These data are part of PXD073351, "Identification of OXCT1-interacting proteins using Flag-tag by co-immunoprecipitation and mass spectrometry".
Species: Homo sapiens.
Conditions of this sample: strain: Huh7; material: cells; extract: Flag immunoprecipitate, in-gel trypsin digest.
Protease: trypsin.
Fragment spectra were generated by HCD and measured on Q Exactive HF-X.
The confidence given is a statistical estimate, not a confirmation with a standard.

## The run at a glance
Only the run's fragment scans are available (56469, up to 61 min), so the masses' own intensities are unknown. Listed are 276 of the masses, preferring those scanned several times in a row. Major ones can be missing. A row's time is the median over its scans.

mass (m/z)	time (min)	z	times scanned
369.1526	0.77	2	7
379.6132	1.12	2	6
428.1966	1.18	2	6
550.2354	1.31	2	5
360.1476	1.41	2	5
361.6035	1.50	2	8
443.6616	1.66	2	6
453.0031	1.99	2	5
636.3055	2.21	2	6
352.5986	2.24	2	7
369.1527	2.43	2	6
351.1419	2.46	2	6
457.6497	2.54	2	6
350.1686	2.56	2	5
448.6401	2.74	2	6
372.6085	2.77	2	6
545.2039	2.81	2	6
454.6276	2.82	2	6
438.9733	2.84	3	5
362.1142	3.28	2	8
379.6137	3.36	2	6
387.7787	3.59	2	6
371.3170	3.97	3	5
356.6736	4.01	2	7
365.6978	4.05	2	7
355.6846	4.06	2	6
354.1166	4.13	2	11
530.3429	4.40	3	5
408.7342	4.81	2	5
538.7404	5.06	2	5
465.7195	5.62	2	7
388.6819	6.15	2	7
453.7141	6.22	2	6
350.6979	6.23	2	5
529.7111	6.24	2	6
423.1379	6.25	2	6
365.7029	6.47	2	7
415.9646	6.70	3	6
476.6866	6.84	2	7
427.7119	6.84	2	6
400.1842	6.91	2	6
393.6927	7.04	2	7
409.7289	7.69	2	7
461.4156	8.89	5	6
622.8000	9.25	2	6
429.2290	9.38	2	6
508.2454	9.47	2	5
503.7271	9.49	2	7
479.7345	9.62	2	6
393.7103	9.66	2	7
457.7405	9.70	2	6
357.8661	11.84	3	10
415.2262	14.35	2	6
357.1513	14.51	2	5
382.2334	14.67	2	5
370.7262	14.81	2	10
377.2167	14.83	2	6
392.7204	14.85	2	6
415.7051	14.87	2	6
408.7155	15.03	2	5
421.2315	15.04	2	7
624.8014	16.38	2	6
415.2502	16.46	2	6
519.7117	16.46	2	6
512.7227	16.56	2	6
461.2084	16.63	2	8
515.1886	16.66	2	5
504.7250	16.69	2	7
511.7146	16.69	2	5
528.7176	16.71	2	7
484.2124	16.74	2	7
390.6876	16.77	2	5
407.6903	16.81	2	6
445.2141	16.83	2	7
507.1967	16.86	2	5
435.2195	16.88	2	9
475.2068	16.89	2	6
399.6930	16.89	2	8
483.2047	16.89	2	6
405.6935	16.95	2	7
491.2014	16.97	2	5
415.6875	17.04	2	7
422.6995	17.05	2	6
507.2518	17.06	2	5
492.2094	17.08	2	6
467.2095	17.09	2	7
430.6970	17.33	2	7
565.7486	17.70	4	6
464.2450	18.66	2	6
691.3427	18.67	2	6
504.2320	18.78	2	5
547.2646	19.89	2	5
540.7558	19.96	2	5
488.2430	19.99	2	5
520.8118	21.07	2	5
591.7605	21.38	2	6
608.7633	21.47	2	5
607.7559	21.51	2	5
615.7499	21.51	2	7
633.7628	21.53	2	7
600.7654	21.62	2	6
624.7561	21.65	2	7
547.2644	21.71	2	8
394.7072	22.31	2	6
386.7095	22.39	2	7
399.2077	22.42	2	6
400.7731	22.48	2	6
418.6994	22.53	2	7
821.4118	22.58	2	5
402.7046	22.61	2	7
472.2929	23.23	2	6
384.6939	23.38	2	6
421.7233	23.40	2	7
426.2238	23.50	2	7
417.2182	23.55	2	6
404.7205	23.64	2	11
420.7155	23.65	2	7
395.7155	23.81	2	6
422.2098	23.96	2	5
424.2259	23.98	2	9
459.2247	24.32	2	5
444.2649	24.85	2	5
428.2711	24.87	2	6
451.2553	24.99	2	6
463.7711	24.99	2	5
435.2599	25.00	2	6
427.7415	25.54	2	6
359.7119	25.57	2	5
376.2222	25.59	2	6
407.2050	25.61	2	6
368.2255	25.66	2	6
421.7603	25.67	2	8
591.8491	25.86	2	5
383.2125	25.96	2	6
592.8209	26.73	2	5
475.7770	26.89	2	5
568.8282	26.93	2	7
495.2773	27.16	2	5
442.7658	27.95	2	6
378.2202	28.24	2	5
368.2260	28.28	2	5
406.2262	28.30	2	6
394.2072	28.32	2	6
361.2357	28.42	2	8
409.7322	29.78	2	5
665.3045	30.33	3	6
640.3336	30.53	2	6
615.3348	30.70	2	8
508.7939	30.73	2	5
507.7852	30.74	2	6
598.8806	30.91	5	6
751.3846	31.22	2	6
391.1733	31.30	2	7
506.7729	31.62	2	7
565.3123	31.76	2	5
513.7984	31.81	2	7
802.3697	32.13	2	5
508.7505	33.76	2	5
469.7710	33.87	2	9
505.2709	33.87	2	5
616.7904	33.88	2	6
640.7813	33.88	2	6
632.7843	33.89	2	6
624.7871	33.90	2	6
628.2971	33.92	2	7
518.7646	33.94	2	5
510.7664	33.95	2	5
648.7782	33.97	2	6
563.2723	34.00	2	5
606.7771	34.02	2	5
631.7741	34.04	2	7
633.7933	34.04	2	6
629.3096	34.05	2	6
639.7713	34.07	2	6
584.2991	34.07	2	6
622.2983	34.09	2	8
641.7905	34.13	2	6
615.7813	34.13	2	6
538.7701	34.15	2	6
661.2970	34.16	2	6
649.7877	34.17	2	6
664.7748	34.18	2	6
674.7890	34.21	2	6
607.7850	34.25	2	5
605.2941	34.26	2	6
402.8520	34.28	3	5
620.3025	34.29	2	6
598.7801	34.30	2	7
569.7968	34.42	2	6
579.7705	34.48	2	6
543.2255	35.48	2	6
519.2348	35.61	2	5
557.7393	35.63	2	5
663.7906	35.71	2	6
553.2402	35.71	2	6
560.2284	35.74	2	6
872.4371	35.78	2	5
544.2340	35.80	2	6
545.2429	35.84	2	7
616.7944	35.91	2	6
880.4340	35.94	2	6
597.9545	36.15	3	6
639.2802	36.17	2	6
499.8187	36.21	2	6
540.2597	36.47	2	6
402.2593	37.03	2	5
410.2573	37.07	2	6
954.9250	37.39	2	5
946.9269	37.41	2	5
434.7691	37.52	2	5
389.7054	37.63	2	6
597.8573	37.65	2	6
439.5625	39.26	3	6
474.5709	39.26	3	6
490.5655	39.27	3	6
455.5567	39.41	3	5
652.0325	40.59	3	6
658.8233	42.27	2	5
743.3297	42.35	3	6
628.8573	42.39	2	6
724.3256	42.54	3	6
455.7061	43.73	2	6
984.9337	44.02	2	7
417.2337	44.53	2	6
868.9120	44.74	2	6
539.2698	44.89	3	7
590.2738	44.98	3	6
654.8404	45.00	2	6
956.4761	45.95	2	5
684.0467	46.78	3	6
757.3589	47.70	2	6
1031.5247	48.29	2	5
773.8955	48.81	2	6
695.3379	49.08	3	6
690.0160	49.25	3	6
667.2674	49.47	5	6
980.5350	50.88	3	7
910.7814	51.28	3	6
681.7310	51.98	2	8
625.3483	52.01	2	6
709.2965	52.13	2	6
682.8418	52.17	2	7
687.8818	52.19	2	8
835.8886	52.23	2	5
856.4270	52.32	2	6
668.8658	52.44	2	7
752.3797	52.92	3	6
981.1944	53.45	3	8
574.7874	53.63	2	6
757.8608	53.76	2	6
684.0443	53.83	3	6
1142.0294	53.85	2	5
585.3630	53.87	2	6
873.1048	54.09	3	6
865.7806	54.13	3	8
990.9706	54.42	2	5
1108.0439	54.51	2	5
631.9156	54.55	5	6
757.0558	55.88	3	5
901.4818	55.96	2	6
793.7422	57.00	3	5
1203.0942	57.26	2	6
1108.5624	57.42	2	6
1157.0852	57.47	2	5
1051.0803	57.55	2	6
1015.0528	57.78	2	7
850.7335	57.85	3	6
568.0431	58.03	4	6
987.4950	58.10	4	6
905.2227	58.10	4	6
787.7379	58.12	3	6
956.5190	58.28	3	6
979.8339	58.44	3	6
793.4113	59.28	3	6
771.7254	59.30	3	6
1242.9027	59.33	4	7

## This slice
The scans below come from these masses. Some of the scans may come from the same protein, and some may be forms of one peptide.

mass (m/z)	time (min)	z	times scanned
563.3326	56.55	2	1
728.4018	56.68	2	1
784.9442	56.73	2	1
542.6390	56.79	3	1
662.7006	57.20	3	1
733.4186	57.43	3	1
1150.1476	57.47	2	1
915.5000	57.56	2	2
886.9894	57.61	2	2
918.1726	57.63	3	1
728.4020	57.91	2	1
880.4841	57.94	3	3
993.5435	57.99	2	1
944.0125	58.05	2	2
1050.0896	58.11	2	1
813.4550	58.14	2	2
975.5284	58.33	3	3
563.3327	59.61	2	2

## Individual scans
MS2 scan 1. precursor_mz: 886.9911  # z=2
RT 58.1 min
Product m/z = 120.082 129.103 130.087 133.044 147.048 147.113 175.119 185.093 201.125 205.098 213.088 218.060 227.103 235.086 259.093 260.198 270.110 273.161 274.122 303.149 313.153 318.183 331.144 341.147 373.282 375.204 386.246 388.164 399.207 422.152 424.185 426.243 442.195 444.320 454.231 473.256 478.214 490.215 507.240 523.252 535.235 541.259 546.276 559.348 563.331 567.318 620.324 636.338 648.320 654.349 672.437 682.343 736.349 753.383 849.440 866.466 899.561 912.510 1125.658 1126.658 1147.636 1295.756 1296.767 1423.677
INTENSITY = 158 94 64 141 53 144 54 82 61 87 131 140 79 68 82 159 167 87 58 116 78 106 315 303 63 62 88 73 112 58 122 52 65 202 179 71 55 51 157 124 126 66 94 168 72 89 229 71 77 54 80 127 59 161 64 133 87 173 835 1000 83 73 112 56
Fragment matches:
147.113 y1 +K
260.198 y2 +L
373.282 y3 +L
444.320 y4 +A
559.348 y5 +D
672.437 y6 +I
899.561 y8 +NL
1125.658 y10 +PE
563.331 y10^2
1295.756 y12 +GI
205.098 b2 +FG
318.183 b3 +L
478.214 b4 +C[Carbamidomethyl]
535.235 b5 +G
648.320 b6 +I
129.103 y1-H2O
130.087 y1-NH3
507.240 a5
620.324 a6
331.144 internal-GLC[Carbamidomethyl]
341.147 internal-PEN
388.164 internal-GLC[Carbamidomethyl]G
454.231 internal-IPEN
567.318 internal-PENLI
682.343 internal-PENLID
120.082 imm. F
133.044 imm. C(cam)
1126.658 y10 iso1
1296.767 y12 iso1
Possible identities:
- FGLC[Carbamidomethyl]GIPENLIDALLK | 99%
Source protein: Succinyl-CoA:3-ketoacid coenzyme A transferase 1, mitochondrial (OXCT1, P55809)

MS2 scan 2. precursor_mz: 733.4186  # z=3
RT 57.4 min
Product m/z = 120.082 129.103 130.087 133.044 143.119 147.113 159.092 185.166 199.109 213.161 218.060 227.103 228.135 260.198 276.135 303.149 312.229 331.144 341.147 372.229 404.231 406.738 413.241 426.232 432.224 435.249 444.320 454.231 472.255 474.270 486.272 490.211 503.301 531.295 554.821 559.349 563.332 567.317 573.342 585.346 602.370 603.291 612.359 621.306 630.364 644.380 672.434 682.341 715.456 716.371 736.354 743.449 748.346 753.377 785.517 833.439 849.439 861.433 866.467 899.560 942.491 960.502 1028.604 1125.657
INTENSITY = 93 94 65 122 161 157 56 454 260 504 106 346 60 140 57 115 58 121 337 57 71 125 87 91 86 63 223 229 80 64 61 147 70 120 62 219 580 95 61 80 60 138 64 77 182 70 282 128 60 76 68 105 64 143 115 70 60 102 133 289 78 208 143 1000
Compared with scan 1, this peptide measures about 425.27 Da heavier. Shared peaks include that scan's y1, y2, y4, y5, y6, y8, y10 and y10^2. Shifted by that mass: that scan's b2 to 630.364 (b7 here), b3 to 743.449 (b8 here), b5 to 960.502 (b10 here).
Fragment matches:
147.113 y1 +K
260.198 y2 +L
444.320 y4 +AL
559.349 y5 +D
672.434 y6 +I
785.517 y7 +L
899.560 y8 +N
1028.604 y9 +E
1125.657 y10 +P
563.332 y10^2
213.161 b2 +VL
312.229 b3 +V
573.342 b6 +GGF
630.364 b7 +G
743.449 b8 +L
960.502 b10 +C[Carbamidomethyl]G
129.103 y1-H2O
130.087 y1-NH3
554.821 y10-NH3^2
612.359 b7-H2O
942.491 b10-H2O
185.166 a2
602.370 a7
715.456 a8
199.109 internal-PE-CO
218.060 internal-C[Carbamidomethyl]G
227.103 internal-PE
228.135 internal-NL
331.144 internal-GLC[Carbamidomethyl]
341.147 internal-PEN
413.241 internal-LIDA
454.231 internal-IPEN
567.317 internal-PENLI
682.341 internal-PENLID
120.082 imm. F
133.044 imm. C(cam)
Possible identities:
- VLVGGFGLC[Carbamidomethyl]GIPENLIDALLK | 99%
Source protein: Succinyl-CoA:3-ketoacid coenzyme A transferase 1, mitochondrial (OXCT1, P55809)

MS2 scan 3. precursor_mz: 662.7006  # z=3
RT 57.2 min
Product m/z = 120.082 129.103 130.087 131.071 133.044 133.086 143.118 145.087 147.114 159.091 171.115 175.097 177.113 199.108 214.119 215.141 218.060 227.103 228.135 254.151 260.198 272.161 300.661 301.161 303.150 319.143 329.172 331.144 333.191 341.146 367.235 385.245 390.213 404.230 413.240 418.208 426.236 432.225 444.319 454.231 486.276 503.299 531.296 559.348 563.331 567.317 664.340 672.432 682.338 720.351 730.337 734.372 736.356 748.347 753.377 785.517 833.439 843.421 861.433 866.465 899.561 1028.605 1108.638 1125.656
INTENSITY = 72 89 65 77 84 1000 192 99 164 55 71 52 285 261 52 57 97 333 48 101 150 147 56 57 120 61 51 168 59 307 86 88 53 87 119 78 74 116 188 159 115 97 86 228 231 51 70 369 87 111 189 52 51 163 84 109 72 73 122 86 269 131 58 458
Compared with scan 2, this peptide measures about 212.15 Da lighter. Recurring here: that scan's y4, y5, y6, y7, y8, y9, y10 and y10^2. Moved by the same mass: that scan's b7 to 418.208 (b5 here), b8 to 531.296 (b6 here), b10 to 748.347 (b8 here).
Fragment matches:
147.114 y1 +K
260.198 y2 +L
444.319 y4 +AL
559.348 y5 +D
672.432 y6 +I
785.517 y7 +L
899.561 y8 +N
1028.605 y9 +E
1125.656 y10 +P
563.331 y10^2
214.119 b3 +VGG
418.208 b5 +FG
531.296 b6 +L
748.347 b8 +C[Carbamidomethyl]G
861.433 b9 +I
130.087 y1-NH3
1108.638 y10-NH3
730.337 b8-H2O
843.421 b9-H2O
129.103 a2
390.213 a5
503.299 a6
720.351 a8
833.439 a9
319.143 internal-GGFG
331.144 internal-GLC[Carbamidomethyl]
341.146 internal-PEN
413.240 internal-LIDA
454.231 internal-IPEN
567.317 internal-PENLI
120.082 imm. F
133.044 imm. C(cam)
Possible identities:
- VGGFGLC[Carbamidomethyl]GIPENLIDALLK | 99%
Source protein: Succinyl-CoA:3-ketoacid coenzyme A transferase 1, mitochondrial (OXCT1, P55809)

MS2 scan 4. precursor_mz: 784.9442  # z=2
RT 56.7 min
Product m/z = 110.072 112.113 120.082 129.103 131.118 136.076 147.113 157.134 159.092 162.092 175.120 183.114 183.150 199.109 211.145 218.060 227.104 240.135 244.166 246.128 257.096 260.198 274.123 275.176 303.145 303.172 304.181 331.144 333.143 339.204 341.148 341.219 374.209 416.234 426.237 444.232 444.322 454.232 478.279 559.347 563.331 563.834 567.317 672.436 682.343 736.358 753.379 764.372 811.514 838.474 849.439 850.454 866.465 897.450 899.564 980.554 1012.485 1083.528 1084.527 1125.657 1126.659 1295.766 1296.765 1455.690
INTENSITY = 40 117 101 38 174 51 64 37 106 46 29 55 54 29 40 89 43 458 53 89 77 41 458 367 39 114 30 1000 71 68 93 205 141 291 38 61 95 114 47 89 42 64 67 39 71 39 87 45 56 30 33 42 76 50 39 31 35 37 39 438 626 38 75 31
Against scan 1, this peptide measures about 204.09 Da lighter. Recurring here: scan 1's y2, y4, y5, y6, y8, y10, y10^2 and y12. Moved by the same mass: scan 1's b4 to 274.123 (b2 here), b5 to 331.144 (b3 here), b6 to 444.232 (b4 here).
Fragment matches:
147.113 y1 +K
260.198 y2 +L
444.322 y4 +AL
559.347 y5 +D
672.436 y6 +I
899.564 y8 +NL
1125.657 y10 +PE
563.331 y10^2
1295.766 y12 +GI
274.123 b2 +LC[Carbamidomethyl]
331.144 b3 +G
444.232 b4 +I
897.450 b8
129.103 y1-H2O
246.128 a2
416.234 a4
341.148 internal-PEN
341.219 internal-NLI
454.232 internal-IPEN
567.317 internal-PENLI
682.343 internal-PENLID
Possible identities:
- LC[Carbamidomethyl]GIPENLIDALLK | 99%
Source protein: Succinyl-CoA:3-ketoacid coenzyme A transferase 1, mitochondrial (OXCT1, P55809)

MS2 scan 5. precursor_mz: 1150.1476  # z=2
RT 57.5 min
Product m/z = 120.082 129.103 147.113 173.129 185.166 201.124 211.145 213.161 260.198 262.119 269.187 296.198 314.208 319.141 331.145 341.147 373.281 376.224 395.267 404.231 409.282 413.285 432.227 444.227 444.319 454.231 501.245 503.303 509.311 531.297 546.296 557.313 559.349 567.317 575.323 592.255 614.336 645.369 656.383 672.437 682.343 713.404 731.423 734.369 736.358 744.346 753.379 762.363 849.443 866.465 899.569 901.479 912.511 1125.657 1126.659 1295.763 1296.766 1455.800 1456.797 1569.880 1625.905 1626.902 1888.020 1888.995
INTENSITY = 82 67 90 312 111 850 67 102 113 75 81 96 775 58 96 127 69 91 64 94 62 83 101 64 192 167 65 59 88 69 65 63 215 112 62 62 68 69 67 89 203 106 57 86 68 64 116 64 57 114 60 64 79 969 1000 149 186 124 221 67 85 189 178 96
Compared with scan 2, this peptide measures about 101.05 Da heavier. The peaks in common include that scan's y1, y2, y4, y5, y6, y8 and y10. Moved by the same mass: scan 2's b2 to 314.208 (b3 here), b7 to 731.423 (b8 here).
Fragment matches:
147.113 y1 +K
260.198 y2 +L
373.281 y3 +L
444.319 y4 +A
559.349 y5 +D
672.437 y6 +I
899.569 y8 +NL
1125.657 y10 +PE
1295.763 y12 +GI
1455.800 y13 +C[Carbamidomethyl]
1625.905 y15 +GL
201.124 b2 +TV
314.208 b3 +L
731.423 b8
129.103 y1-H2O
296.198 b3-H2O
395.267 b4-H2O
509.311 b6-H2O
656.383 b7-H2O
713.404 b8-H2O
173.129 a2
185.166 internal-VL-CO
211.145 internal-IP
213.161 internal-VL
262.119 internal-GGF
319.141 internal-GGFG
331.145 internal-GLC[Carbamidomethyl]
341.147 internal-PEN
444.227 internal-LC[Carbamidomethyl]GI
454.231 internal-IPEN
567.317 internal-PENLI
682.343 internal-PENLID
120.082 imm. F
1126.659 y10 iso1
1296.766 y12 iso1
Possible identities:
- TVLVGGFGLC[Carbamidomethyl]GIPENLIDALLK | 99%
Source protein: Succinyl-CoA:3-ketoacid coenzyme A transferase 1, mitochondrial (OXCT1, P55809)

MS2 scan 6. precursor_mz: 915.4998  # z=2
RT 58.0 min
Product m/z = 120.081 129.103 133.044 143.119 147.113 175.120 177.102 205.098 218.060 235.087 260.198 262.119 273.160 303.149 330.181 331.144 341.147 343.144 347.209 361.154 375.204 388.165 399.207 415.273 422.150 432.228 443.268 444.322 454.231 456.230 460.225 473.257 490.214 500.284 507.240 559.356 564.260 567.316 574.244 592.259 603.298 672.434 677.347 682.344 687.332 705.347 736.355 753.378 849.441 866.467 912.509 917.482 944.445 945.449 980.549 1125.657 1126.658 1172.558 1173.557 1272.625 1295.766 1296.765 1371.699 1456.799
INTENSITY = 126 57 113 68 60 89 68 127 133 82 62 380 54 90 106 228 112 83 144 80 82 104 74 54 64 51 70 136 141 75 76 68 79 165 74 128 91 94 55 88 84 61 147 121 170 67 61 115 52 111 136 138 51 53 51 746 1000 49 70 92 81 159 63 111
Against scan 1, this peptide measures about 57.02 Da heavier. Shared peaks include that scan's y1, y2, y4, y6, y10 and y12. Shifted by that mass: that scan's b2 to 262.119 (b3 here), b3 to 375.204 (b4 here), b5 to 592.259 (b6 here), b6 to 705.347 (b7 here).
Fragment matches:
147.113 y1 +K
260.198 y2 +L
444.322 y4 +AL
672.434 y6 +ID
1125.657 y10
1295.766 y12 +GI
205.098 b2 +GF
262.119 b3 +G
375.204 b4 +L
592.259 b6 +C[Carbamidomethyl]G
705.347 b7 +I
129.103 y1-H2O
574.244 b6-H2O
687.332 b7-H2O
177.102 a2
347.209 a4
564.260 a6
677.347 a7
331.144 internal-GLC[Carbamidomethyl]
341.147 internal-PEN
388.165 internal-GLC[Carbamidomethyl]G
454.231 internal-IPEN
567.316 internal-PENLI
682.344 internal-PENLID
120.081 imm. F
133.044 imm. C(cam)
1126.658 y10 iso1
Possible identities:
- GFGLC[Carbamidomethyl]GIPENLIDALLK | 99%
Source protein: Succinyl-CoA:3-ketoacid coenzyme A transferase 1, mitochondrial (OXCT1, P55809)

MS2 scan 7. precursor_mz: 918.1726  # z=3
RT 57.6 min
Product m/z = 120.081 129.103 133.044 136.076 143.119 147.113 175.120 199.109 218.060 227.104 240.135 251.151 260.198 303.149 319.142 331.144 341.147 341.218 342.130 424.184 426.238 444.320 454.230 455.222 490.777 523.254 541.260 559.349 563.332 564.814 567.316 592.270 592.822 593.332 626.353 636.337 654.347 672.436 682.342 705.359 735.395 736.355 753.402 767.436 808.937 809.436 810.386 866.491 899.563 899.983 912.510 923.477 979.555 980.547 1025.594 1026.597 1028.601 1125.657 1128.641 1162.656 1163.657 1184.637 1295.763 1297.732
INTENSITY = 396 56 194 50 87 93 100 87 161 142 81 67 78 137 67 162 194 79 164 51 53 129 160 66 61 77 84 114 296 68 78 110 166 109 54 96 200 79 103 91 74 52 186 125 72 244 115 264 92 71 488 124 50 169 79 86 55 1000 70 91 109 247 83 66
Relative to scan 5, the neutral mass is about 453.22 Da heavier. The peaks in common include that scan's y1, y2, y4, y5, y6, y8, y10 and y12. Shifted by that mass: scan 5's b2 to 654.347 (b7 here), b3 to 767.436 (b8 here), b8 to 1184.637 (b13 here).
Fragment matches:
147.113 y1 +K
260.198 y2 +L
444.320 y4 +AL
559.349 y5 +D
672.436 y6 +I
899.563 y8 +NL
1028.601 y9 +E
1125.657 y10 +P
563.332 y10^2
1295.763 y12 +GI
454.230 b5
654.347 b7 +TV
767.436 b8 +L
866.491 b9 +V
980.547 b11 +GG
1184.637 b13 +FG
1297.732 b14 +L
129.103 y1-H2O
636.337 b7-H2O
426.238 a5
626.353 a7
912.510 precursor-NH3^3
199.109 internal-PE-CO
218.060 internal-C[Carbamidomethyl]G
227.104 internal-PE
319.142 internal-GGFG
331.144 internal-GLC[Carbamidomethyl]
341.147 internal-PEN
341.218 internal-NLI
541.260 internal-PDGATV
567.316 internal-PENLI
682.342 internal-PENLID
120.081 imm. F
133.044 imm. C(cam)
Possible identities:
- IPDGATVLVGGFGLC[Carbamidomethyl]GIPENLIDALLK | 98%
Source protein: Succinyl-CoA:3-ketoacid coenzyme A transferase 1, mitochondrial (OXCT1, P55809)

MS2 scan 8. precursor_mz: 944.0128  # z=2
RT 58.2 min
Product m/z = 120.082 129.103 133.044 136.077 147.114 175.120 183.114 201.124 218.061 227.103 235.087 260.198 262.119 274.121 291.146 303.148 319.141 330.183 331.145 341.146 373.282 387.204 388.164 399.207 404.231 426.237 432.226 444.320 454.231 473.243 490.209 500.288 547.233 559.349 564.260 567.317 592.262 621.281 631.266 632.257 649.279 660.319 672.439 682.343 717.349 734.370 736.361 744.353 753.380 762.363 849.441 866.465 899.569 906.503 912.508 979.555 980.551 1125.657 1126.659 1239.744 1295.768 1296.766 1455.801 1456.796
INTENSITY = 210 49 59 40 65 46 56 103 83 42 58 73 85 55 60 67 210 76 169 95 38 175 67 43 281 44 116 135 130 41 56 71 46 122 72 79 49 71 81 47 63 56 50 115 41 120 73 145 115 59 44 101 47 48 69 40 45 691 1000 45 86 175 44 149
Relative to scan 6, this peptide measures about 57.03 Da heavier. The peaks in common include that scan's y1, y2, y4, y6, y10 and y12. Moved by the same mass: scan 6's b2 to 262.119 (b3 here), b3 to 319.141 (b4 here), b4 to 432.226 (b5 here), b6 to 649.279 (b7 here), b7 to 762.363 (b8 here).
Fragment matches:
147.114 y1 +K
260.198 y2 +L
373.282 y3 +L
444.320 y4 +A
559.349 y5 +D
672.439 y6 +I
899.569 y8 +NL
1125.657 y10 +PE
1295.768 y12 +GI
1455.801 y13 +C[Carbamidomethyl]
262.119 b3 +GGF
319.141 b4 +G
432.226 b5 +L
592.262 b6 +C[Carbamidomethyl]
649.279 b7 +G
762.363 b8 +I
129.103 y1-H2O
906.503 y17-H2O^2
631.266 b7-H2O
744.353 b8-H2O
291.146 a4
404.231 a5
564.260 a6
621.281 a7
734.370 a8
331.145 internal-GLC[Carbamidomethyl]
341.146 internal-PEN
388.164 internal-GLC[Carbamidomethyl]G
454.231 internal-IPEN
567.317 internal-PENLI
682.343 internal-PENLID
120.082 imm. F
133.044 imm. C(cam)
Possible identities:
- GGFGLC[Carbamidomethyl]GIPENLIDALLK | 99%
Source protein: Succinyl-CoA:3-ketoacid coenzyme A transferase 1, mitochondrial (OXCT1, P55809)

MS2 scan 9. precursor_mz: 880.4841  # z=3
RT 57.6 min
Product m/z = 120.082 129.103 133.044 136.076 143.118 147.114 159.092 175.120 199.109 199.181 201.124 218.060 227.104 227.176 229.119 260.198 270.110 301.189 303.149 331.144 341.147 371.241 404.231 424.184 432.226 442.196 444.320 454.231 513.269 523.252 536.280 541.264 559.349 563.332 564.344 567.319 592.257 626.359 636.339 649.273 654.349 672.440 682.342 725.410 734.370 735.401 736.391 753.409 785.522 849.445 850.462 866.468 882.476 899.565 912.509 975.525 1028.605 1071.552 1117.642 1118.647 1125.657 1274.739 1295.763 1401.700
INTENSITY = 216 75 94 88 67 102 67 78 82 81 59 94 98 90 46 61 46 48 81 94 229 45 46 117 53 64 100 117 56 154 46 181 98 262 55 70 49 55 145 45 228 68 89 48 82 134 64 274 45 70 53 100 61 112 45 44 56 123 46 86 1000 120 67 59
Compared with scan 7, the neutral mass is about 113.07 Da lighter. The peaks in common include scan 7's y2, y4, y5, y8, y9, y10, y10^2 and y12. Shifted by that mass: that scan's b13 to 1071.552 (b12 here).
Fragment matches:
147.114 y1 +K
260.198 y2 +L
444.320 y4 +AL
559.349 y5 +D
785.522 y7 +LI
899.565 y8 +N
1028.605 y9 +E
1125.657 y10 +P
563.332 y10^2
1295.763 y12 +GI
270.110 b3 +PDG
341.147 b4 +A
442.196 b5 +T
541.264 b6 +V
654.349 b7 +L
1071.552 b12
1401.700 b15 +LC[Carbamidomethyl]G
129.103 y1-H2O
424.184 b5-H2O
523.252 b6-H2O
636.339 b7-H2O
735.401 b8-H2O
849.445 b10-H2O
513.269 a6
626.359 a7
199.109 internal-PE-CO
199.181 internal-LI-CO
201.124 internal-TV
218.060 internal-C[Carbamidomethyl]G
227.104 internal-PE
227.176 internal-LI
229.119 internal-ID
331.144 internal-GLC[Carbamidomethyl]
454.231 internal-IPEN
567.319 internal-PENLI
682.342 internal-PENLID
120.082 imm. F
133.044 imm. C(cam)
Possible identities:
- PDGATVLVGGFGLC[Carbamidomethyl]GIPENLIDALLK | 99%
Source protein: Succinyl-CoA:3-ketoacid coenzyme A transferase 1, mitochondrial (OXCT1, P55809)

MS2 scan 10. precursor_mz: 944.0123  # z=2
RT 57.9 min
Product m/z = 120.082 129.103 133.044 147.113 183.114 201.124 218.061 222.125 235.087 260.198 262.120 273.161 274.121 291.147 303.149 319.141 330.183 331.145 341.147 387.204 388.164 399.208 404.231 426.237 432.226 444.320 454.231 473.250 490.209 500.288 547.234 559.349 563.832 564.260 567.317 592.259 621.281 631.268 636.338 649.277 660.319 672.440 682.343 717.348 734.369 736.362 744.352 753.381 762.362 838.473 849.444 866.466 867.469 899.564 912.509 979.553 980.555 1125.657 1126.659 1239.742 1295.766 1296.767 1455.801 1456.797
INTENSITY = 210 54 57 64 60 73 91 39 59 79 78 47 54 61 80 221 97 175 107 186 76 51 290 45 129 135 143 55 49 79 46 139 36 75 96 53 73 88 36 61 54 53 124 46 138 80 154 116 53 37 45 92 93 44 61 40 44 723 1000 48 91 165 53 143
Same precursor as scan 8 and at about the same time. The peaks in common include scan 8's y2, y4, y5, y6, y8, y10, y12 and y13.
Fragment matches:
147.113 y1 +K
260.198 y2 +L
444.320 y4 +AL
559.349 y5 +D
672.440 y6 +I
899.564 y8 +NL
1125.657 y10 +PE
1295.766 y12 +GI
1455.801 y13 +C[Carbamidomethyl]
262.120 b3 +GGF
319.141 b4 +G
432.226 b5 +L
592.259 b6 +C[Carbamidomethyl]
649.277 b7 +G
762.362 b8 +I
129.103 y1-H2O
631.268 b7-H2O
744.352 b8-H2O
291.147 a4
404.231 a5
564.260 a6
621.281 a7
734.369 a8
331.145 internal-GLC[Carbamidomethyl]
341.147 internal-PEN
388.164 internal-GLC[Carbamidomethyl]G
454.231 internal-IPEN
567.317 internal-PENLI
682.343 internal-PENLID
120.082 imm. F
133.044 imm. C(cam)
1126.659 y10 iso1
Possible identities:
- GGFGLC[Carbamidomethyl]GIPENLIDALLK | 99%
Source protein: Succinyl-CoA:3-ketoacid coenzyme A transferase 1, mitochondrial (OXCT1, P55809)

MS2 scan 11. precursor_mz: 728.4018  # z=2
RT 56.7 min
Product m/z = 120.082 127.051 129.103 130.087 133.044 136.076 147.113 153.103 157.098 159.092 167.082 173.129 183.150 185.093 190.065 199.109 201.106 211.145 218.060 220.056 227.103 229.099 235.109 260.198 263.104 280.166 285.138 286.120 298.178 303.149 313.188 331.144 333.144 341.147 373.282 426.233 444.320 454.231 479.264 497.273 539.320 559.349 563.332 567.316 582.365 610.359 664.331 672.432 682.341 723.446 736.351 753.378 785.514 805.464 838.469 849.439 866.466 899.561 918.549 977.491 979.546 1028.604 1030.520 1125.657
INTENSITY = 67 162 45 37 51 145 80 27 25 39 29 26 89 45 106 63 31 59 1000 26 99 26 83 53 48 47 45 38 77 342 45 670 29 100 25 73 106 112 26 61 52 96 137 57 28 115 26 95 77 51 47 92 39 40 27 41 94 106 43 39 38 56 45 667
Against scan 4, this peptide measures about 113.08 Da lighter. Shared peaks include scan 4's y1, y2, y4, y5, y6, y8, y10 and y10^2. Moved by the same mass: that scan's b3 to 218.060 (b2 here), b4 to 331.144 (b3 here).
Fragment matches:
147.113 y1 +K
260.198 y2 +L
373.282 y3 +L
444.320 y4 +A
559.349 y5 +D
672.432 y6 +I
785.514 y7 +L
899.561 y8 +N
1028.604 y9 +E
1125.657 y10 +P
563.332 y10^2
218.060 b2 +C[Carbamidomethyl]G
331.144 b3 +I
129.103 y1-H2O
130.087 y1-NH3
133.044 a1
190.065 a2
303.149 a3
183.150 internal-IP-CO
199.109 internal-PE-CO
211.145 internal-IP
227.103 internal-PE
341.147 internal-PEN
454.231 internal-IPEN
567.316 internal-PENLI
682.341 internal-PENLID
Possible identities:
- C[Carbamidomethyl]GIPENLIDALLK | 99%
Source protein: Succinyl-CoA:3-ketoacid coenzyme A transferase 1, mitochondrial (OXCT1, P55809)

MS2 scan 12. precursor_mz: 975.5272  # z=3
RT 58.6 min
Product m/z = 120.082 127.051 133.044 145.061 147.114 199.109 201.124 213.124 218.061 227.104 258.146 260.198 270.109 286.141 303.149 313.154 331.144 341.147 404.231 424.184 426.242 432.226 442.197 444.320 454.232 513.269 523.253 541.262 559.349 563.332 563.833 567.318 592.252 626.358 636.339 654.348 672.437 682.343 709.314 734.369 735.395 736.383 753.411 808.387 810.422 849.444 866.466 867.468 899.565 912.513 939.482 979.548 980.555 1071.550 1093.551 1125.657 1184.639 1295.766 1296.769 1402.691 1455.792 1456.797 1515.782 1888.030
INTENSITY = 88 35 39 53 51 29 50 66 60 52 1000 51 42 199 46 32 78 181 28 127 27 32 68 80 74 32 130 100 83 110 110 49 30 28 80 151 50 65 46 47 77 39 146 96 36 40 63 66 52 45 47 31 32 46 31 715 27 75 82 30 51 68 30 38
Fragment matches:
147.114 y1 +K
260.198 y2 +L
444.320 y4 +AL
559.349 y5 +D
672.437 y6 +I
899.565 y8 +NL
1125.657 y10 +PE
563.332 y10^2
1295.766 y12 +GI
1455.792 y13 +C[Carbamidomethyl]
286.141 b2 +[Carbamidomethyl]-DI
939.482 b9
709.314 b7-H2O
808.387 b8-H2O
145.061 a1
258.146 a2
199.109 internal-PE-CO
201.124 internal-TV
218.061 internal-C[Carbamidomethyl]G
227.104 internal-PE
270.109 internal-PDG
331.144 internal-GLC[Carbamidomethyl]
341.147 internal-PEN
442.197 internal-PDGAT
454.232 internal-IPEN
541.262 internal-PDGATV
567.318 internal-PENLI
682.343 internal-PENLID
120.082 imm. F
133.044 imm. C(cam)
563.833 y10^2 iso1
1296.769 y12 iso1
1456.797 y13 iso1
Possible identities:
- [Carbamidomethyl]-DIPDGATVLVGGFGLC[Carbamidomethyl]GIPENLIDALLK | 30%
- D[Carbamidomethyl]IPDGATVLVGGFGLC[Carbamidomethyl]GIPENLIDALLK | 5%
Localization is not certain.
Source protein: Succinyl-CoA:3-ketoacid coenzyme A transferase 1, mitochondrial (OXCT1, P55809), if the peptide is right

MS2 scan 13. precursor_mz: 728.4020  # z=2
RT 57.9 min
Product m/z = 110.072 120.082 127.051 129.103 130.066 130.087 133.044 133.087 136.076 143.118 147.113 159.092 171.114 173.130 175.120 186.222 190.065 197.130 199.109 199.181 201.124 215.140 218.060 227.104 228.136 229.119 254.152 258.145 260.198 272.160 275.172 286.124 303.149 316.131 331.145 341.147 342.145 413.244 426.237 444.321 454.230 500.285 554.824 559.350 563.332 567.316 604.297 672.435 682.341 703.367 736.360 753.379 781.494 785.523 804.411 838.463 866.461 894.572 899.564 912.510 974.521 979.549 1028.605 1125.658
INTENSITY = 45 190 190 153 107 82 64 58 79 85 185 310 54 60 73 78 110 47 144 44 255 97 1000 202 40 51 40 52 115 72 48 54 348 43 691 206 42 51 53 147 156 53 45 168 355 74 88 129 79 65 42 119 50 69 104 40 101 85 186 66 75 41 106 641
Same precursor as scan 11. Shared peaks include that scan's y4, y5, y6, y7, y8, y9, y10 and y10^2.
Fragment matches:
147.113 y1 +K
260.198 y2 +L
444.321 y4 +AL
559.350 y5 +D
672.435 y6 +I
785.523 y7 +L
899.564 y8 +N
1028.605 y9 +E
1125.658 y10 +P
563.332 y10^2
218.060 b2 +C[Carbamidomethyl]G
331.145 b3 +I
129.103 y1-H2O
130.087 y1-NH3
554.824 y10-NH3^2
133.044 a1
190.065 a2
303.149 a3
143.118 internal-GI-CO
171.114 internal-GI
199.109 internal-PE-CO
201.124 internal-ID-CO
227.104 internal-PE
228.136 internal-NL
229.119 internal-ID
341.147 internal-PEN
413.244 internal-LIDA
454.230 internal-IPEN
567.316 internal-PENLI
682.341 internal-PENLID
Possible identities:
- C[Carbamidomethyl]GIPENLIDALLK | 99%
Source protein: Succinyl-CoA:3-ketoacid coenzyme A transferase 1, mitochondrial (OXCT1, P55809)

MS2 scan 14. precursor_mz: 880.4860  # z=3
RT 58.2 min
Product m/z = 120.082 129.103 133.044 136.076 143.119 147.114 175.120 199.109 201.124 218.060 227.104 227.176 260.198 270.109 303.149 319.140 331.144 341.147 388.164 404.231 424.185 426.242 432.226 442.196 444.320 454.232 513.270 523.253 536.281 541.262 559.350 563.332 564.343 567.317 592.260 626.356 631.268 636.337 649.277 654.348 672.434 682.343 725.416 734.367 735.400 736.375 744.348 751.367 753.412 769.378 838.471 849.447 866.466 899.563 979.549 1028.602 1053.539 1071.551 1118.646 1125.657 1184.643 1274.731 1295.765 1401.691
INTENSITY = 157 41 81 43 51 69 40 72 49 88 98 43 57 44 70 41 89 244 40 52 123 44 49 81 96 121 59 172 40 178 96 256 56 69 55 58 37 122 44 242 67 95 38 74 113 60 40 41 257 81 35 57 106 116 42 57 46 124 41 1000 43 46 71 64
Same precursor as scan 9. Recurring here: scan 9's y2, y4, y5, y8, y9, y10, y10^2 and y12.
Fragment matches:
147.114 y1 +K
260.198 y2 +L
444.320 y4 +AL
559.350 y5 +D
672.434 y6 +I
899.563 y8 +NL
1028.602 y9 +E
1125.657 y10 +P
563.332 y10^2
1295.765 y12 +GI
270.109 b3 +PDG
341.147 b4 +A
442.196 b5 +T
541.262 b6 +V
654.348 b7 +L
753.412 b8 +V
1071.551 b12
1184.643 b13 +L
1401.691 b15 +C[Carbamidomethyl]G
129.103 y1-H2O
424.185 b5-H2O
523.253 b6-H2O
636.337 b7-H2O
735.400 b8-H2O
849.447 b10-H2O
1053.539 b12-H2O
513.270 a6
626.356 a7
199.109 internal-PE-CO
201.124 internal-TV
218.060 internal-C[Carbamidomethyl]G
227.104 internal-PE
227.176 internal-LI
319.140 internal-GGFG
331.144 internal-GLC[Carbamidomethyl]
388.164 internal-GLC[Carbamidomethyl]G
454.232 internal-IPEN
567.317 internal-PENLI
682.343 internal-PENLID
120.082 imm. F
133.044 imm. C(cam)
Possible identities:
- PDGATVLVGGFGLC[Carbamidomethyl]GIPENLIDALLK | 99%
Source protein: Succinyl-CoA:3-ketoacid coenzyme A transferase 1, mitochondrial (OXCT1, P55809)

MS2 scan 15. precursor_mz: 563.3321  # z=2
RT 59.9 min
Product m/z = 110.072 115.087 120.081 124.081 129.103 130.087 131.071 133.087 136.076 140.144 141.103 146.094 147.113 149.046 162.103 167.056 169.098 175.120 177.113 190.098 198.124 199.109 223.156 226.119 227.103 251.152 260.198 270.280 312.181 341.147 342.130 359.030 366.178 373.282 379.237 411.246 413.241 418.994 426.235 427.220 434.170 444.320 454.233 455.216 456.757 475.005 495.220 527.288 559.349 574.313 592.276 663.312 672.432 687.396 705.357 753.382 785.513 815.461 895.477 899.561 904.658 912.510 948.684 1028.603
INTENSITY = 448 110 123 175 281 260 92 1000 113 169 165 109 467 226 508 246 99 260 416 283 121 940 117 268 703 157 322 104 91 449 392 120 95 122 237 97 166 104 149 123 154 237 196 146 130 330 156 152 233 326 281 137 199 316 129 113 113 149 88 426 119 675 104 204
Against scan 11, this peptide measures about 330.14 Da lighter. The peaks in common include scan 11's y2, y3, y4, y5, y6, y7, y8 and y9.
Fragment matches:
147.113 y1 +K
260.198 y2 +L
373.282 y3 +L
444.320 y4 +A
559.349 y5 +D
672.432 y6 +I
785.513 y7 +L
899.561 y8 +N
1028.603 y9 +E
227.103 b2 +PE
341.147 b3 +N
454.233 b4 +L
753.382 b7 +IDA
129.103 y1-H2O
130.087 y1-NH3
199.109 a2
426.235 a4
413.241 internal-LIDA
Possible identities:
- PENLIDALLK | 99%
Source protein: Succinyl-CoA:3-ketoacid coenzyme A transferase 1, mitochondrial (OXCT1, P55809)

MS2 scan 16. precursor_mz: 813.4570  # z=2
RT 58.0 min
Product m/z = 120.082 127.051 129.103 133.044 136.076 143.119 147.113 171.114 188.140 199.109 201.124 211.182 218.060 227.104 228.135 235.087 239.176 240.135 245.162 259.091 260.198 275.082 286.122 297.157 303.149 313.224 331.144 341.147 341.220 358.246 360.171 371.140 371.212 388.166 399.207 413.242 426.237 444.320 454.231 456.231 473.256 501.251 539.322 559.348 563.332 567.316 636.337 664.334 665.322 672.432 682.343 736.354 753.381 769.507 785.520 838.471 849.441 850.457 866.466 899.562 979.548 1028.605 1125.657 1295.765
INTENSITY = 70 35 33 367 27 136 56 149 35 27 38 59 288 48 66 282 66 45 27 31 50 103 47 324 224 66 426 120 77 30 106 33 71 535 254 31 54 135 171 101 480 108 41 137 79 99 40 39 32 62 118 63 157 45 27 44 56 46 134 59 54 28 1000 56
Compared with scan 4, the neutral mass is about 57.03 Da heavier. Shared peaks include scan 4's y2, y4, y5, y6, y8, y10, y10^2 and y12. Moved by the same mass: that scan's b2 to 331.144 (b3 here), b3 to 388.166 (b4 here), b4 to 501.251 (b5 here).
Fragment matches:
147.113 y1 +K
260.198 y2 +L
444.320 y4 +AL
559.348 y5 +D
672.432 y6 +I
785.520 y7 +L
899.562 y8 +N
1028.605 y9 +E
1125.657 y10 +P
563.332 y10^2
1295.765 y12 +GI
171.114 b2 +GL
331.144 b3 +C[Carbamidomethyl]
388.166 b4 +G
501.251 b5 +I
129.103 y1-H2O
143.119 a2
303.149 a3
360.171 a4
473.256 a5
199.109 internal-PE-CO
218.060 internal-C[Carbamidomethyl]G
227.104 internal-PE
228.135 internal-NL
341.147 internal-PEN
341.220 internal-NLI
413.242 internal-LIDA
454.231 internal-IPEN
567.316 internal-PENLI
682.343 internal-PENLID
133.044 imm. C(cam)
Possible identities:
- GLC[Carbamidomethyl]GIPENLIDALLK | 99%
Source protein: Succinyl-CoA:3-ketoacid coenzyme A transferase 1, mitochondrial (OXCT1, P55809)

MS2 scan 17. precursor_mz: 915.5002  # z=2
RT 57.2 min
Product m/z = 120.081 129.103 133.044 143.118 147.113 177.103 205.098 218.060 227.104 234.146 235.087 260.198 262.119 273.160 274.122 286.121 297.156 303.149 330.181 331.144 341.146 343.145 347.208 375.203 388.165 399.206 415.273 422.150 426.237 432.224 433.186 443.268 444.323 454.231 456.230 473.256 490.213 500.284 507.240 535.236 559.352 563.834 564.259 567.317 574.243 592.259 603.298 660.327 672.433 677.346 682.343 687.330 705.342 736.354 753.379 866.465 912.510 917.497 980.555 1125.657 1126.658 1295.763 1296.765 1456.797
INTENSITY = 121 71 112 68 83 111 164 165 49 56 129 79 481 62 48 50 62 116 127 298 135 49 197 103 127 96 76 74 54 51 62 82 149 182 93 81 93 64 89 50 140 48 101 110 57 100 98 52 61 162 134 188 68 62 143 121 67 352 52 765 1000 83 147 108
Same precursor as scan 6. Recurring here: scan 6's b6, b7, y1, y2, y4, y6, y10 and y12.
Fragment matches:
147.113 y1 +K
260.198 y2 +L
444.323 y4 +AL
559.352 y5 +D
672.433 y6 +I
1125.657 y10
1295.763 y12 +GI
205.098 b2 +GF
262.119 b3 +G
375.203 b4 +L
535.236 b5 +C[Carbamidomethyl]
592.259 b6 +G
705.342 b7 +I
129.103 y1-H2O
574.243 b6-H2O
687.330 b7-H2O
177.103 a2
347.208 a4
507.240 a5
564.259 a6
677.346 a7
331.144 internal-GLC[Carbamidomethyl]
341.146 internal-PEN
388.165 internal-GLC[Carbamidomethyl]G
454.231 internal-IPEN
567.317 internal-PENLI
682.343 internal-PENLID
120.081 imm. F
133.044 imm. C(cam)
1126.658 y10 iso1
Possible identities:
- GFGLC[Carbamidomethyl]GIPENLIDALLK | 99%
Source protein: Succinyl-CoA:3-ketoacid coenzyme A transferase 1, mitochondrial (OXCT1, P55809)

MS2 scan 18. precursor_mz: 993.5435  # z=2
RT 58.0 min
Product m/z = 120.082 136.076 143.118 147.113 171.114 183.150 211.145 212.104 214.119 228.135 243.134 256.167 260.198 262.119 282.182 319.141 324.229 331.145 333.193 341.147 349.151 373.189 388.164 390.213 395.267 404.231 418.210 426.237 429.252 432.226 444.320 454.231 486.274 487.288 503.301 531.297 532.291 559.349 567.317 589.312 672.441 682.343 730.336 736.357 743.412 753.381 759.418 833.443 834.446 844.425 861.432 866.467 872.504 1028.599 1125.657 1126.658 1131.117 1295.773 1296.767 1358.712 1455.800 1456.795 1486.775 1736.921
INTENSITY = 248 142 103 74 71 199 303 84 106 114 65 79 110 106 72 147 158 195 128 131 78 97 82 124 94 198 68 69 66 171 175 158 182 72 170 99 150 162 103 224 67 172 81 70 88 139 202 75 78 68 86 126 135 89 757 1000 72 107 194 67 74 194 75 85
The same neutral mass as scan 3, in a different charge state. Shared peaks include scan 3's b6, b9, y1, y2, y4, y5, y9 and y10.
Fragment matches:
147.113 y1 +K
260.198 y2 +L
444.320 y4 +AL
559.349 y5 +D
1028.599 y9
1125.657 y10 +P
1295.773 y12 +GI
1455.800 y13 +C[Carbamidomethyl]
214.119 b3 +VGG
418.210 b5 +FG
531.297 b6 +L
861.432 b9 +C[Carbamidomethyl]GI
730.336 b8-H2O
390.213 a5
503.301 a6
262.119 internal-GGF
319.141 internal-GGFG
331.145 internal-GLC[Carbamidomethyl]
341.147 internal-PEN
388.164 internal-GLC[Carbamidomethyl]G
454.231 internal-IPEN
567.317 internal-PENLI
682.343 internal-PENLID
120.082 imm. F
1126.658 y10 iso1
Possible identities:
- VGGFGLC[Carbamidomethyl]GIPENLIDALLK | 99%
Source protein: Succinyl-CoA:3-ketoacid coenzyme A transferase 1, mitochondrial (OXCT1, P55809)

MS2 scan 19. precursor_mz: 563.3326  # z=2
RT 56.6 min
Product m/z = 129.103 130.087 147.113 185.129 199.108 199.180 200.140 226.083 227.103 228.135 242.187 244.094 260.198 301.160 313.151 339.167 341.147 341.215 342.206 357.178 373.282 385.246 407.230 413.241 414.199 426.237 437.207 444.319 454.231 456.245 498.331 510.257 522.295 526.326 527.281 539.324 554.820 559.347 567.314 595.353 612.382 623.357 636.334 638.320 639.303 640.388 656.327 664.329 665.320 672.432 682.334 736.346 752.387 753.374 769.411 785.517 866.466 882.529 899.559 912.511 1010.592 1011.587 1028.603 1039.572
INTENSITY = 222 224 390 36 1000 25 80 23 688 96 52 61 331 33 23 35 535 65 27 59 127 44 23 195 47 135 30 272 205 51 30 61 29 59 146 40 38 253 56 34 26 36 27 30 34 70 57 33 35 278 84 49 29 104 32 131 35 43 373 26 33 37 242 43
Same precursor as scan 15, but 3 min earlier. Shared peaks include that scan's y2, y3, y4, y5, y6, y7, y8 and y9.
Fragment matches:
147.113 y1 +K
260.198 y2 +L
373.282 y3 +L
444.319 y4 +A
559.347 y5 +D
672.432 y6 +I
785.517 y7 +L
899.559 y8 +N
1028.603 y9 +E
227.103 b2 +PE
341.147 b3 +N
454.231 b4 +L
567.314 b5 +I
753.374 b7 +DA
866.466 b8 +L
129.103 y1-H2O
130.087 y1-NH3
242.187 y2-H2O
882.529 y8-NH3
1010.592 y9-H2O
437.207 b4-NH3
664.329 b6-H2O
665.320 b6-NH3
199.108 a2
313.151 a3
426.237 a4
539.324 a5
554.820 precursor-NH3^2
185.129 internal-AL
200.140 internal-NL-CO
226.083 internal-EN-H2O
228.135 internal-NL
244.094 internal-EN
339.167 internal-ENL-H2O
342.206 internal-LID
357.178 internal-ENL
413.241 internal-LIDA
456.245 internal-NLID
1011.587 y9-H2O iso1
Possible identities:
- PENLIDALLK | 99%
Source protein: Succinyl-CoA:3-ketoacid coenzyme A transferase 1, mitochondrial (OXCT1, P55809)

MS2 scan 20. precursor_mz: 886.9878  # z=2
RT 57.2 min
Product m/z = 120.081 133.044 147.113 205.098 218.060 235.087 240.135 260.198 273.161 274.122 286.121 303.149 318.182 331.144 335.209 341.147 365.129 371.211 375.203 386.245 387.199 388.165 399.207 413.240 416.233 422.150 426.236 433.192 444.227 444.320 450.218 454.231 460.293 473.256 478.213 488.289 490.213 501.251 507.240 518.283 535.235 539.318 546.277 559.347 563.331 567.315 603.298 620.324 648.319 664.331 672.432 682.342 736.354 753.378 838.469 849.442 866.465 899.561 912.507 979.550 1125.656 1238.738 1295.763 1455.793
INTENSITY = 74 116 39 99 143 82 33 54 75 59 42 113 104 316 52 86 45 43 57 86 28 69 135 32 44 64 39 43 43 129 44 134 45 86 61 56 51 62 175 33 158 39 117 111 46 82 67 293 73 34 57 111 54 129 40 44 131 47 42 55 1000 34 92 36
The same precursor as scan 1. The peaks in common include that scan's y2, y4, y5, y6, y8, y10, y10^2 and y12.
Fragment matches:
147.113 y1 +K
260.198 y2 +L
444.320 y4 +AL
559.347 y5 +D
672.432 y6 +I
899.561 y8 +NL
1125.656 y10 +PE
563.331 y10^2
1238.738 y11 +I
1295.763 y12 +G
1455.793 y13 +C[Carbamidomethyl]
205.098 b2 +FG
318.182 b3 +L
478.213 b4 +C[Carbamidomethyl]
535.235 b5 +G
648.319 b6 +I
450.218 a4
507.240 a5
620.324 a6
331.144 internal-GLC[Carbamidomethyl]
341.147 internal-PEN
388.165 internal-GLC[Carbamidomethyl]G
413.240 internal-LIDA
444.227 internal-LC[Carbamidomethyl]GI
454.231 internal-IPEN
567.315 internal-PENLI
682.342 internal-PENLID
120.081 imm. F
133.044 imm. C(cam)
Possible identities:
- FGLC[Carbamidomethyl]GIPENLIDALLK | 99%
Source protein: Succinyl-CoA:3-ketoacid coenzyme A transferase 1, mitochondrial (OXCT1, P55809)

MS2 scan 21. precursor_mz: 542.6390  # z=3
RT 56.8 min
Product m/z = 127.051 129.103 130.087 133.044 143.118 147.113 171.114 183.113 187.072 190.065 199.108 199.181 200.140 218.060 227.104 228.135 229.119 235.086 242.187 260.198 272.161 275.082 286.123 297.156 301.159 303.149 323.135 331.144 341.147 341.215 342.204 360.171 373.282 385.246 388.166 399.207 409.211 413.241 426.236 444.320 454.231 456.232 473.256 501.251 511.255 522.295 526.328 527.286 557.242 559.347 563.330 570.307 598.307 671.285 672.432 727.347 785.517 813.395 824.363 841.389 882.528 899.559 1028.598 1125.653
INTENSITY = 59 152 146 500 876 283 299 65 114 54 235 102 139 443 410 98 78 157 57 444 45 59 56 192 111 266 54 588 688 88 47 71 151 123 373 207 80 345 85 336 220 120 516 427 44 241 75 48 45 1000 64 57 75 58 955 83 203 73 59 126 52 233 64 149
The same neutral mass as scan 16, in a different charge state. Recurring here: that scan's y4, y5, y6, y7, y8, y9, y10 and y10^2.
Fragment matches:
147.113 y1 +K
260.198 y2 +L
373.282 y3 +L
444.320 y4 +A
559.347 y5 +D
672.432 y6 +I
785.517 y7 +L
899.559 y8 +N
1028.598 y9 +E
1125.653 y10 +P
563.330 y10^2
171.114 b2 +GL
331.144 b3 +C[Carbamidomethyl]
388.166 b4 +G
501.251 b5 +I
598.307 b6 +P
727.347 b7 +E
841.389 b8 +N
129.103 y1-H2O
130.087 y1-NH3
242.187 y2-H2O
882.528 y8-NH3
824.363 b8-NH3
143.118 a2
303.149 a3
360.171 a4
473.256 a5
570.307 a6
813.395 a8
187.072 internal-DA
190.065 internal-C[Carbamidomethyl]G-CO
199.108 internal-PE-CO
200.140 internal-NL-CO
218.060 internal-C[Carbamidomethyl]G
227.104 internal-PE
228.135 internal-NL
229.119 internal-ID
323.135 internal-PEN-H2O
341.147 internal-PEN
342.204 internal-LID
413.241 internal-LIDA
454.231 internal-IPEN
133.044 imm. C(cam)
Possible identities:
- GLC[Carbamidomethyl]GIPENLIDALLK | 99%
Source protein: Succinyl-CoA:3-ketoacid coenzyme A transferase 1, mitochondrial (OXCT1, P55809)

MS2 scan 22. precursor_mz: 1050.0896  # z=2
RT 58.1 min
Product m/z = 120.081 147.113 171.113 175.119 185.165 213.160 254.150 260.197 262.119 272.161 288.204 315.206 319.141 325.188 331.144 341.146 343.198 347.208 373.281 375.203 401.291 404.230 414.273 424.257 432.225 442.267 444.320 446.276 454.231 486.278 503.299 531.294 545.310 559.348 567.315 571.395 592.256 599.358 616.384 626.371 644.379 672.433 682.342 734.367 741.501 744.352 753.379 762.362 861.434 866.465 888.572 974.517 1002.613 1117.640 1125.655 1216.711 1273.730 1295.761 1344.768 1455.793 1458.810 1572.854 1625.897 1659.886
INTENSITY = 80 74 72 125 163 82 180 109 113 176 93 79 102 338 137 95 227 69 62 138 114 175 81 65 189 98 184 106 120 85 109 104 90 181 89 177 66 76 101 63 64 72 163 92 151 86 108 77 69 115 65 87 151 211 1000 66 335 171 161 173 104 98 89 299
Compared with scan 2, the neutral mass is about 99.07 Da lighter. The peaks in common include that scan's y1, y2, y4, y5, y6 and y10. Shifted by that mass: that scan's b3 to 213.160 (b2 here), b7 to 531.294 (b6 here), b8 to 644.379 (b7 here), b10 to 861.434 (b9 here).
Fragment matches:
147.113 y1 +K
260.197 y2 +L
373.281 y3 +L
444.320 y4 +A
559.348 y5 +D
672.433 y6 +I
1125.655 y10
1295.761 y12 +GI
1455.793 y13 +C[Carbamidomethyl]
1625.897 y15 +GL
213.160 b2 +LV
531.294 b6
644.379 b7 +L
861.434 b9 +C[Carbamidomethyl]G
974.517 b10 +I
626.371 b7-H2O
185.165 a2
503.299 a6
616.384 a7
262.119 internal-GGF
319.141 internal-GGFG
331.144 internal-GLC[Carbamidomethyl]
341.146 internal-PEN
375.203 internal-GFGL
454.231 internal-IPEN
567.315 internal-PENLI
682.342 internal-PENLID
120.081 imm. F
Possible identities:
- LVGGFGLC[Carbamidomethyl]GIPENLIDALLK | 99%
Source protein: Succinyl-CoA:3-ketoacid coenzyme A transferase 1, mitochondrial (OXCT1, P55809)

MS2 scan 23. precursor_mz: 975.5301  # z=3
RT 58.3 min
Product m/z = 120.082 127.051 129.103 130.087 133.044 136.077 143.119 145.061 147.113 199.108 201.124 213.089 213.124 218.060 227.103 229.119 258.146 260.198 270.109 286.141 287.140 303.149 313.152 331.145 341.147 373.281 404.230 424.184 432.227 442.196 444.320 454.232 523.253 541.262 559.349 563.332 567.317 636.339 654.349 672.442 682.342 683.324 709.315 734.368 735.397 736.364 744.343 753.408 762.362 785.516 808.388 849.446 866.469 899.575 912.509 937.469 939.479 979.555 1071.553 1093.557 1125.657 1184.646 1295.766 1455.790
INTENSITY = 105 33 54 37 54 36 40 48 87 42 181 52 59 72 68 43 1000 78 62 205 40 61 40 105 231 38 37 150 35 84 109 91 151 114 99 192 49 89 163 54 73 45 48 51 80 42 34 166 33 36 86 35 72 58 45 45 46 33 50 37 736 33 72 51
Fragment matches:
147.113 y1 +K
260.198 y2 +L
373.281 y3 +L
444.320 y4 +A
559.349 y5 +D
785.516 y7 +LI
1125.657 y10 +PEN
563.332 y10^2
1295.766 y12 +GI
1455.790 y13 +C[Carbamidomethyl]
286.141 b2 +[Carbamidomethyl]-DI
939.479 b9
129.103 y1-H2O
130.087 y1-NH3
709.315 b7-H2O
808.388 b8-H2O
145.061 a1
258.146 a2
199.108 internal-PE-CO
201.124 internal-TV
213.089 internal-PD
218.060 internal-C[Carbamidomethyl]G
227.103 internal-PE
229.119 internal-ID
270.109 internal-PDG
331.145 internal-GLC[Carbamidomethyl]
341.147 internal-PEN
442.196 internal-PDGAT
454.232 internal-IPEN
541.262 internal-PDGATV
567.317 internal-PENLI
682.342 internal-PENLID
120.082 imm. F
133.044 imm. C(cam)
Possible identities:
- [Carbamidomethyl]-DIPDGATVLVGGFGLC[Carbamidomethyl]GIPENLIDALLK | 25%
- D[Carbamidomethyl]IPDGATVLVGGFGLC[Carbamidomethyl]GIPENLIDALLK | 5%
Localization is not certain.
Source protein: Succinyl-CoA:3-ketoacid coenzyme A transferase 1, mitochondrial (OXCT1, P55809), if the peptide is right

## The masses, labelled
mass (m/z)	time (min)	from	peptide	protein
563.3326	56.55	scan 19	PENLIDALLK	OXCT1
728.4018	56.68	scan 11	C[Carbamidomethyl]GIPENLIDALLK	OXCT1
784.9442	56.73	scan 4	LC[Carbamidomethyl]GIPENLIDALLK	OXCT1
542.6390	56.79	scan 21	GLC[Carbamidomethyl]GIPENLIDALLK	OXCT1
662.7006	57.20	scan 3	VGGFGLC[Carbamidomethyl]GIPENLIDALLK	OXCT1
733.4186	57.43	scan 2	VLVGGFGLC[Carbamidomethyl]GIPENLIDALLK	OXCT1
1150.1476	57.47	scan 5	TVLVGGFGLC[Carbamidomethyl]GIPENLIDALLK	OXCT1
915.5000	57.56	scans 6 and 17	GFGLC[Carbamidomethyl]GIPENLIDALLK	OXCT1
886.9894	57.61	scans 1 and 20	FGLC[Carbamidomethyl]GIPENLIDALLK	OXCT1
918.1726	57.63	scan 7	IPDGATVLVGGFGLC[Carbamidomethyl]GIPENLIDALLK	OXCT1
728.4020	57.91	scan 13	C[Carbamidomethyl]GIPENLIDALLK	OXCT1
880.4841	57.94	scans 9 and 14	PDGATVLVGGFGLC[Carbamidomethyl]GIPENLIDALLK	OXCT1
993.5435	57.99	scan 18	VGGFGLC[Carbamidomethyl]GIPENLIDALLK	OXCT1
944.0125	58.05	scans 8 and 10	GGFGLC[Carbamidomethyl]GIPENLIDALLK	OXCT1
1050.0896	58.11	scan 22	LVGGFGLC[Carbamidomethyl]GIPENLIDALLK	OXCT1
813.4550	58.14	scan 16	GLC[Carbamidomethyl]GIPENLIDALLK	OXCT1
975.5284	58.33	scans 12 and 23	[Carbamidomethyl]-DIPDGATVLVGGFGLC[Carbamidomethyl]GIPENLIDALLK (only a guess)	OXCT1, if the peptide is right
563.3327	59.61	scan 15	PENLIDALLK	OXCT1

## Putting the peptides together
- Scans 1, 2, 3, 4, 5, 6, 7, 8, 9, 10, 11, 13, 14, 15, 16, 17, 18, 19, 20, 21 and 22: 13 peptides of Succinyl-CoA:3-ketoacid coenzyme A transferase 1, mitochondrial (OXCT1, P55809). These scans cover residues 53-79 of its 520 residues. Scans 12 and 23 may belong here too.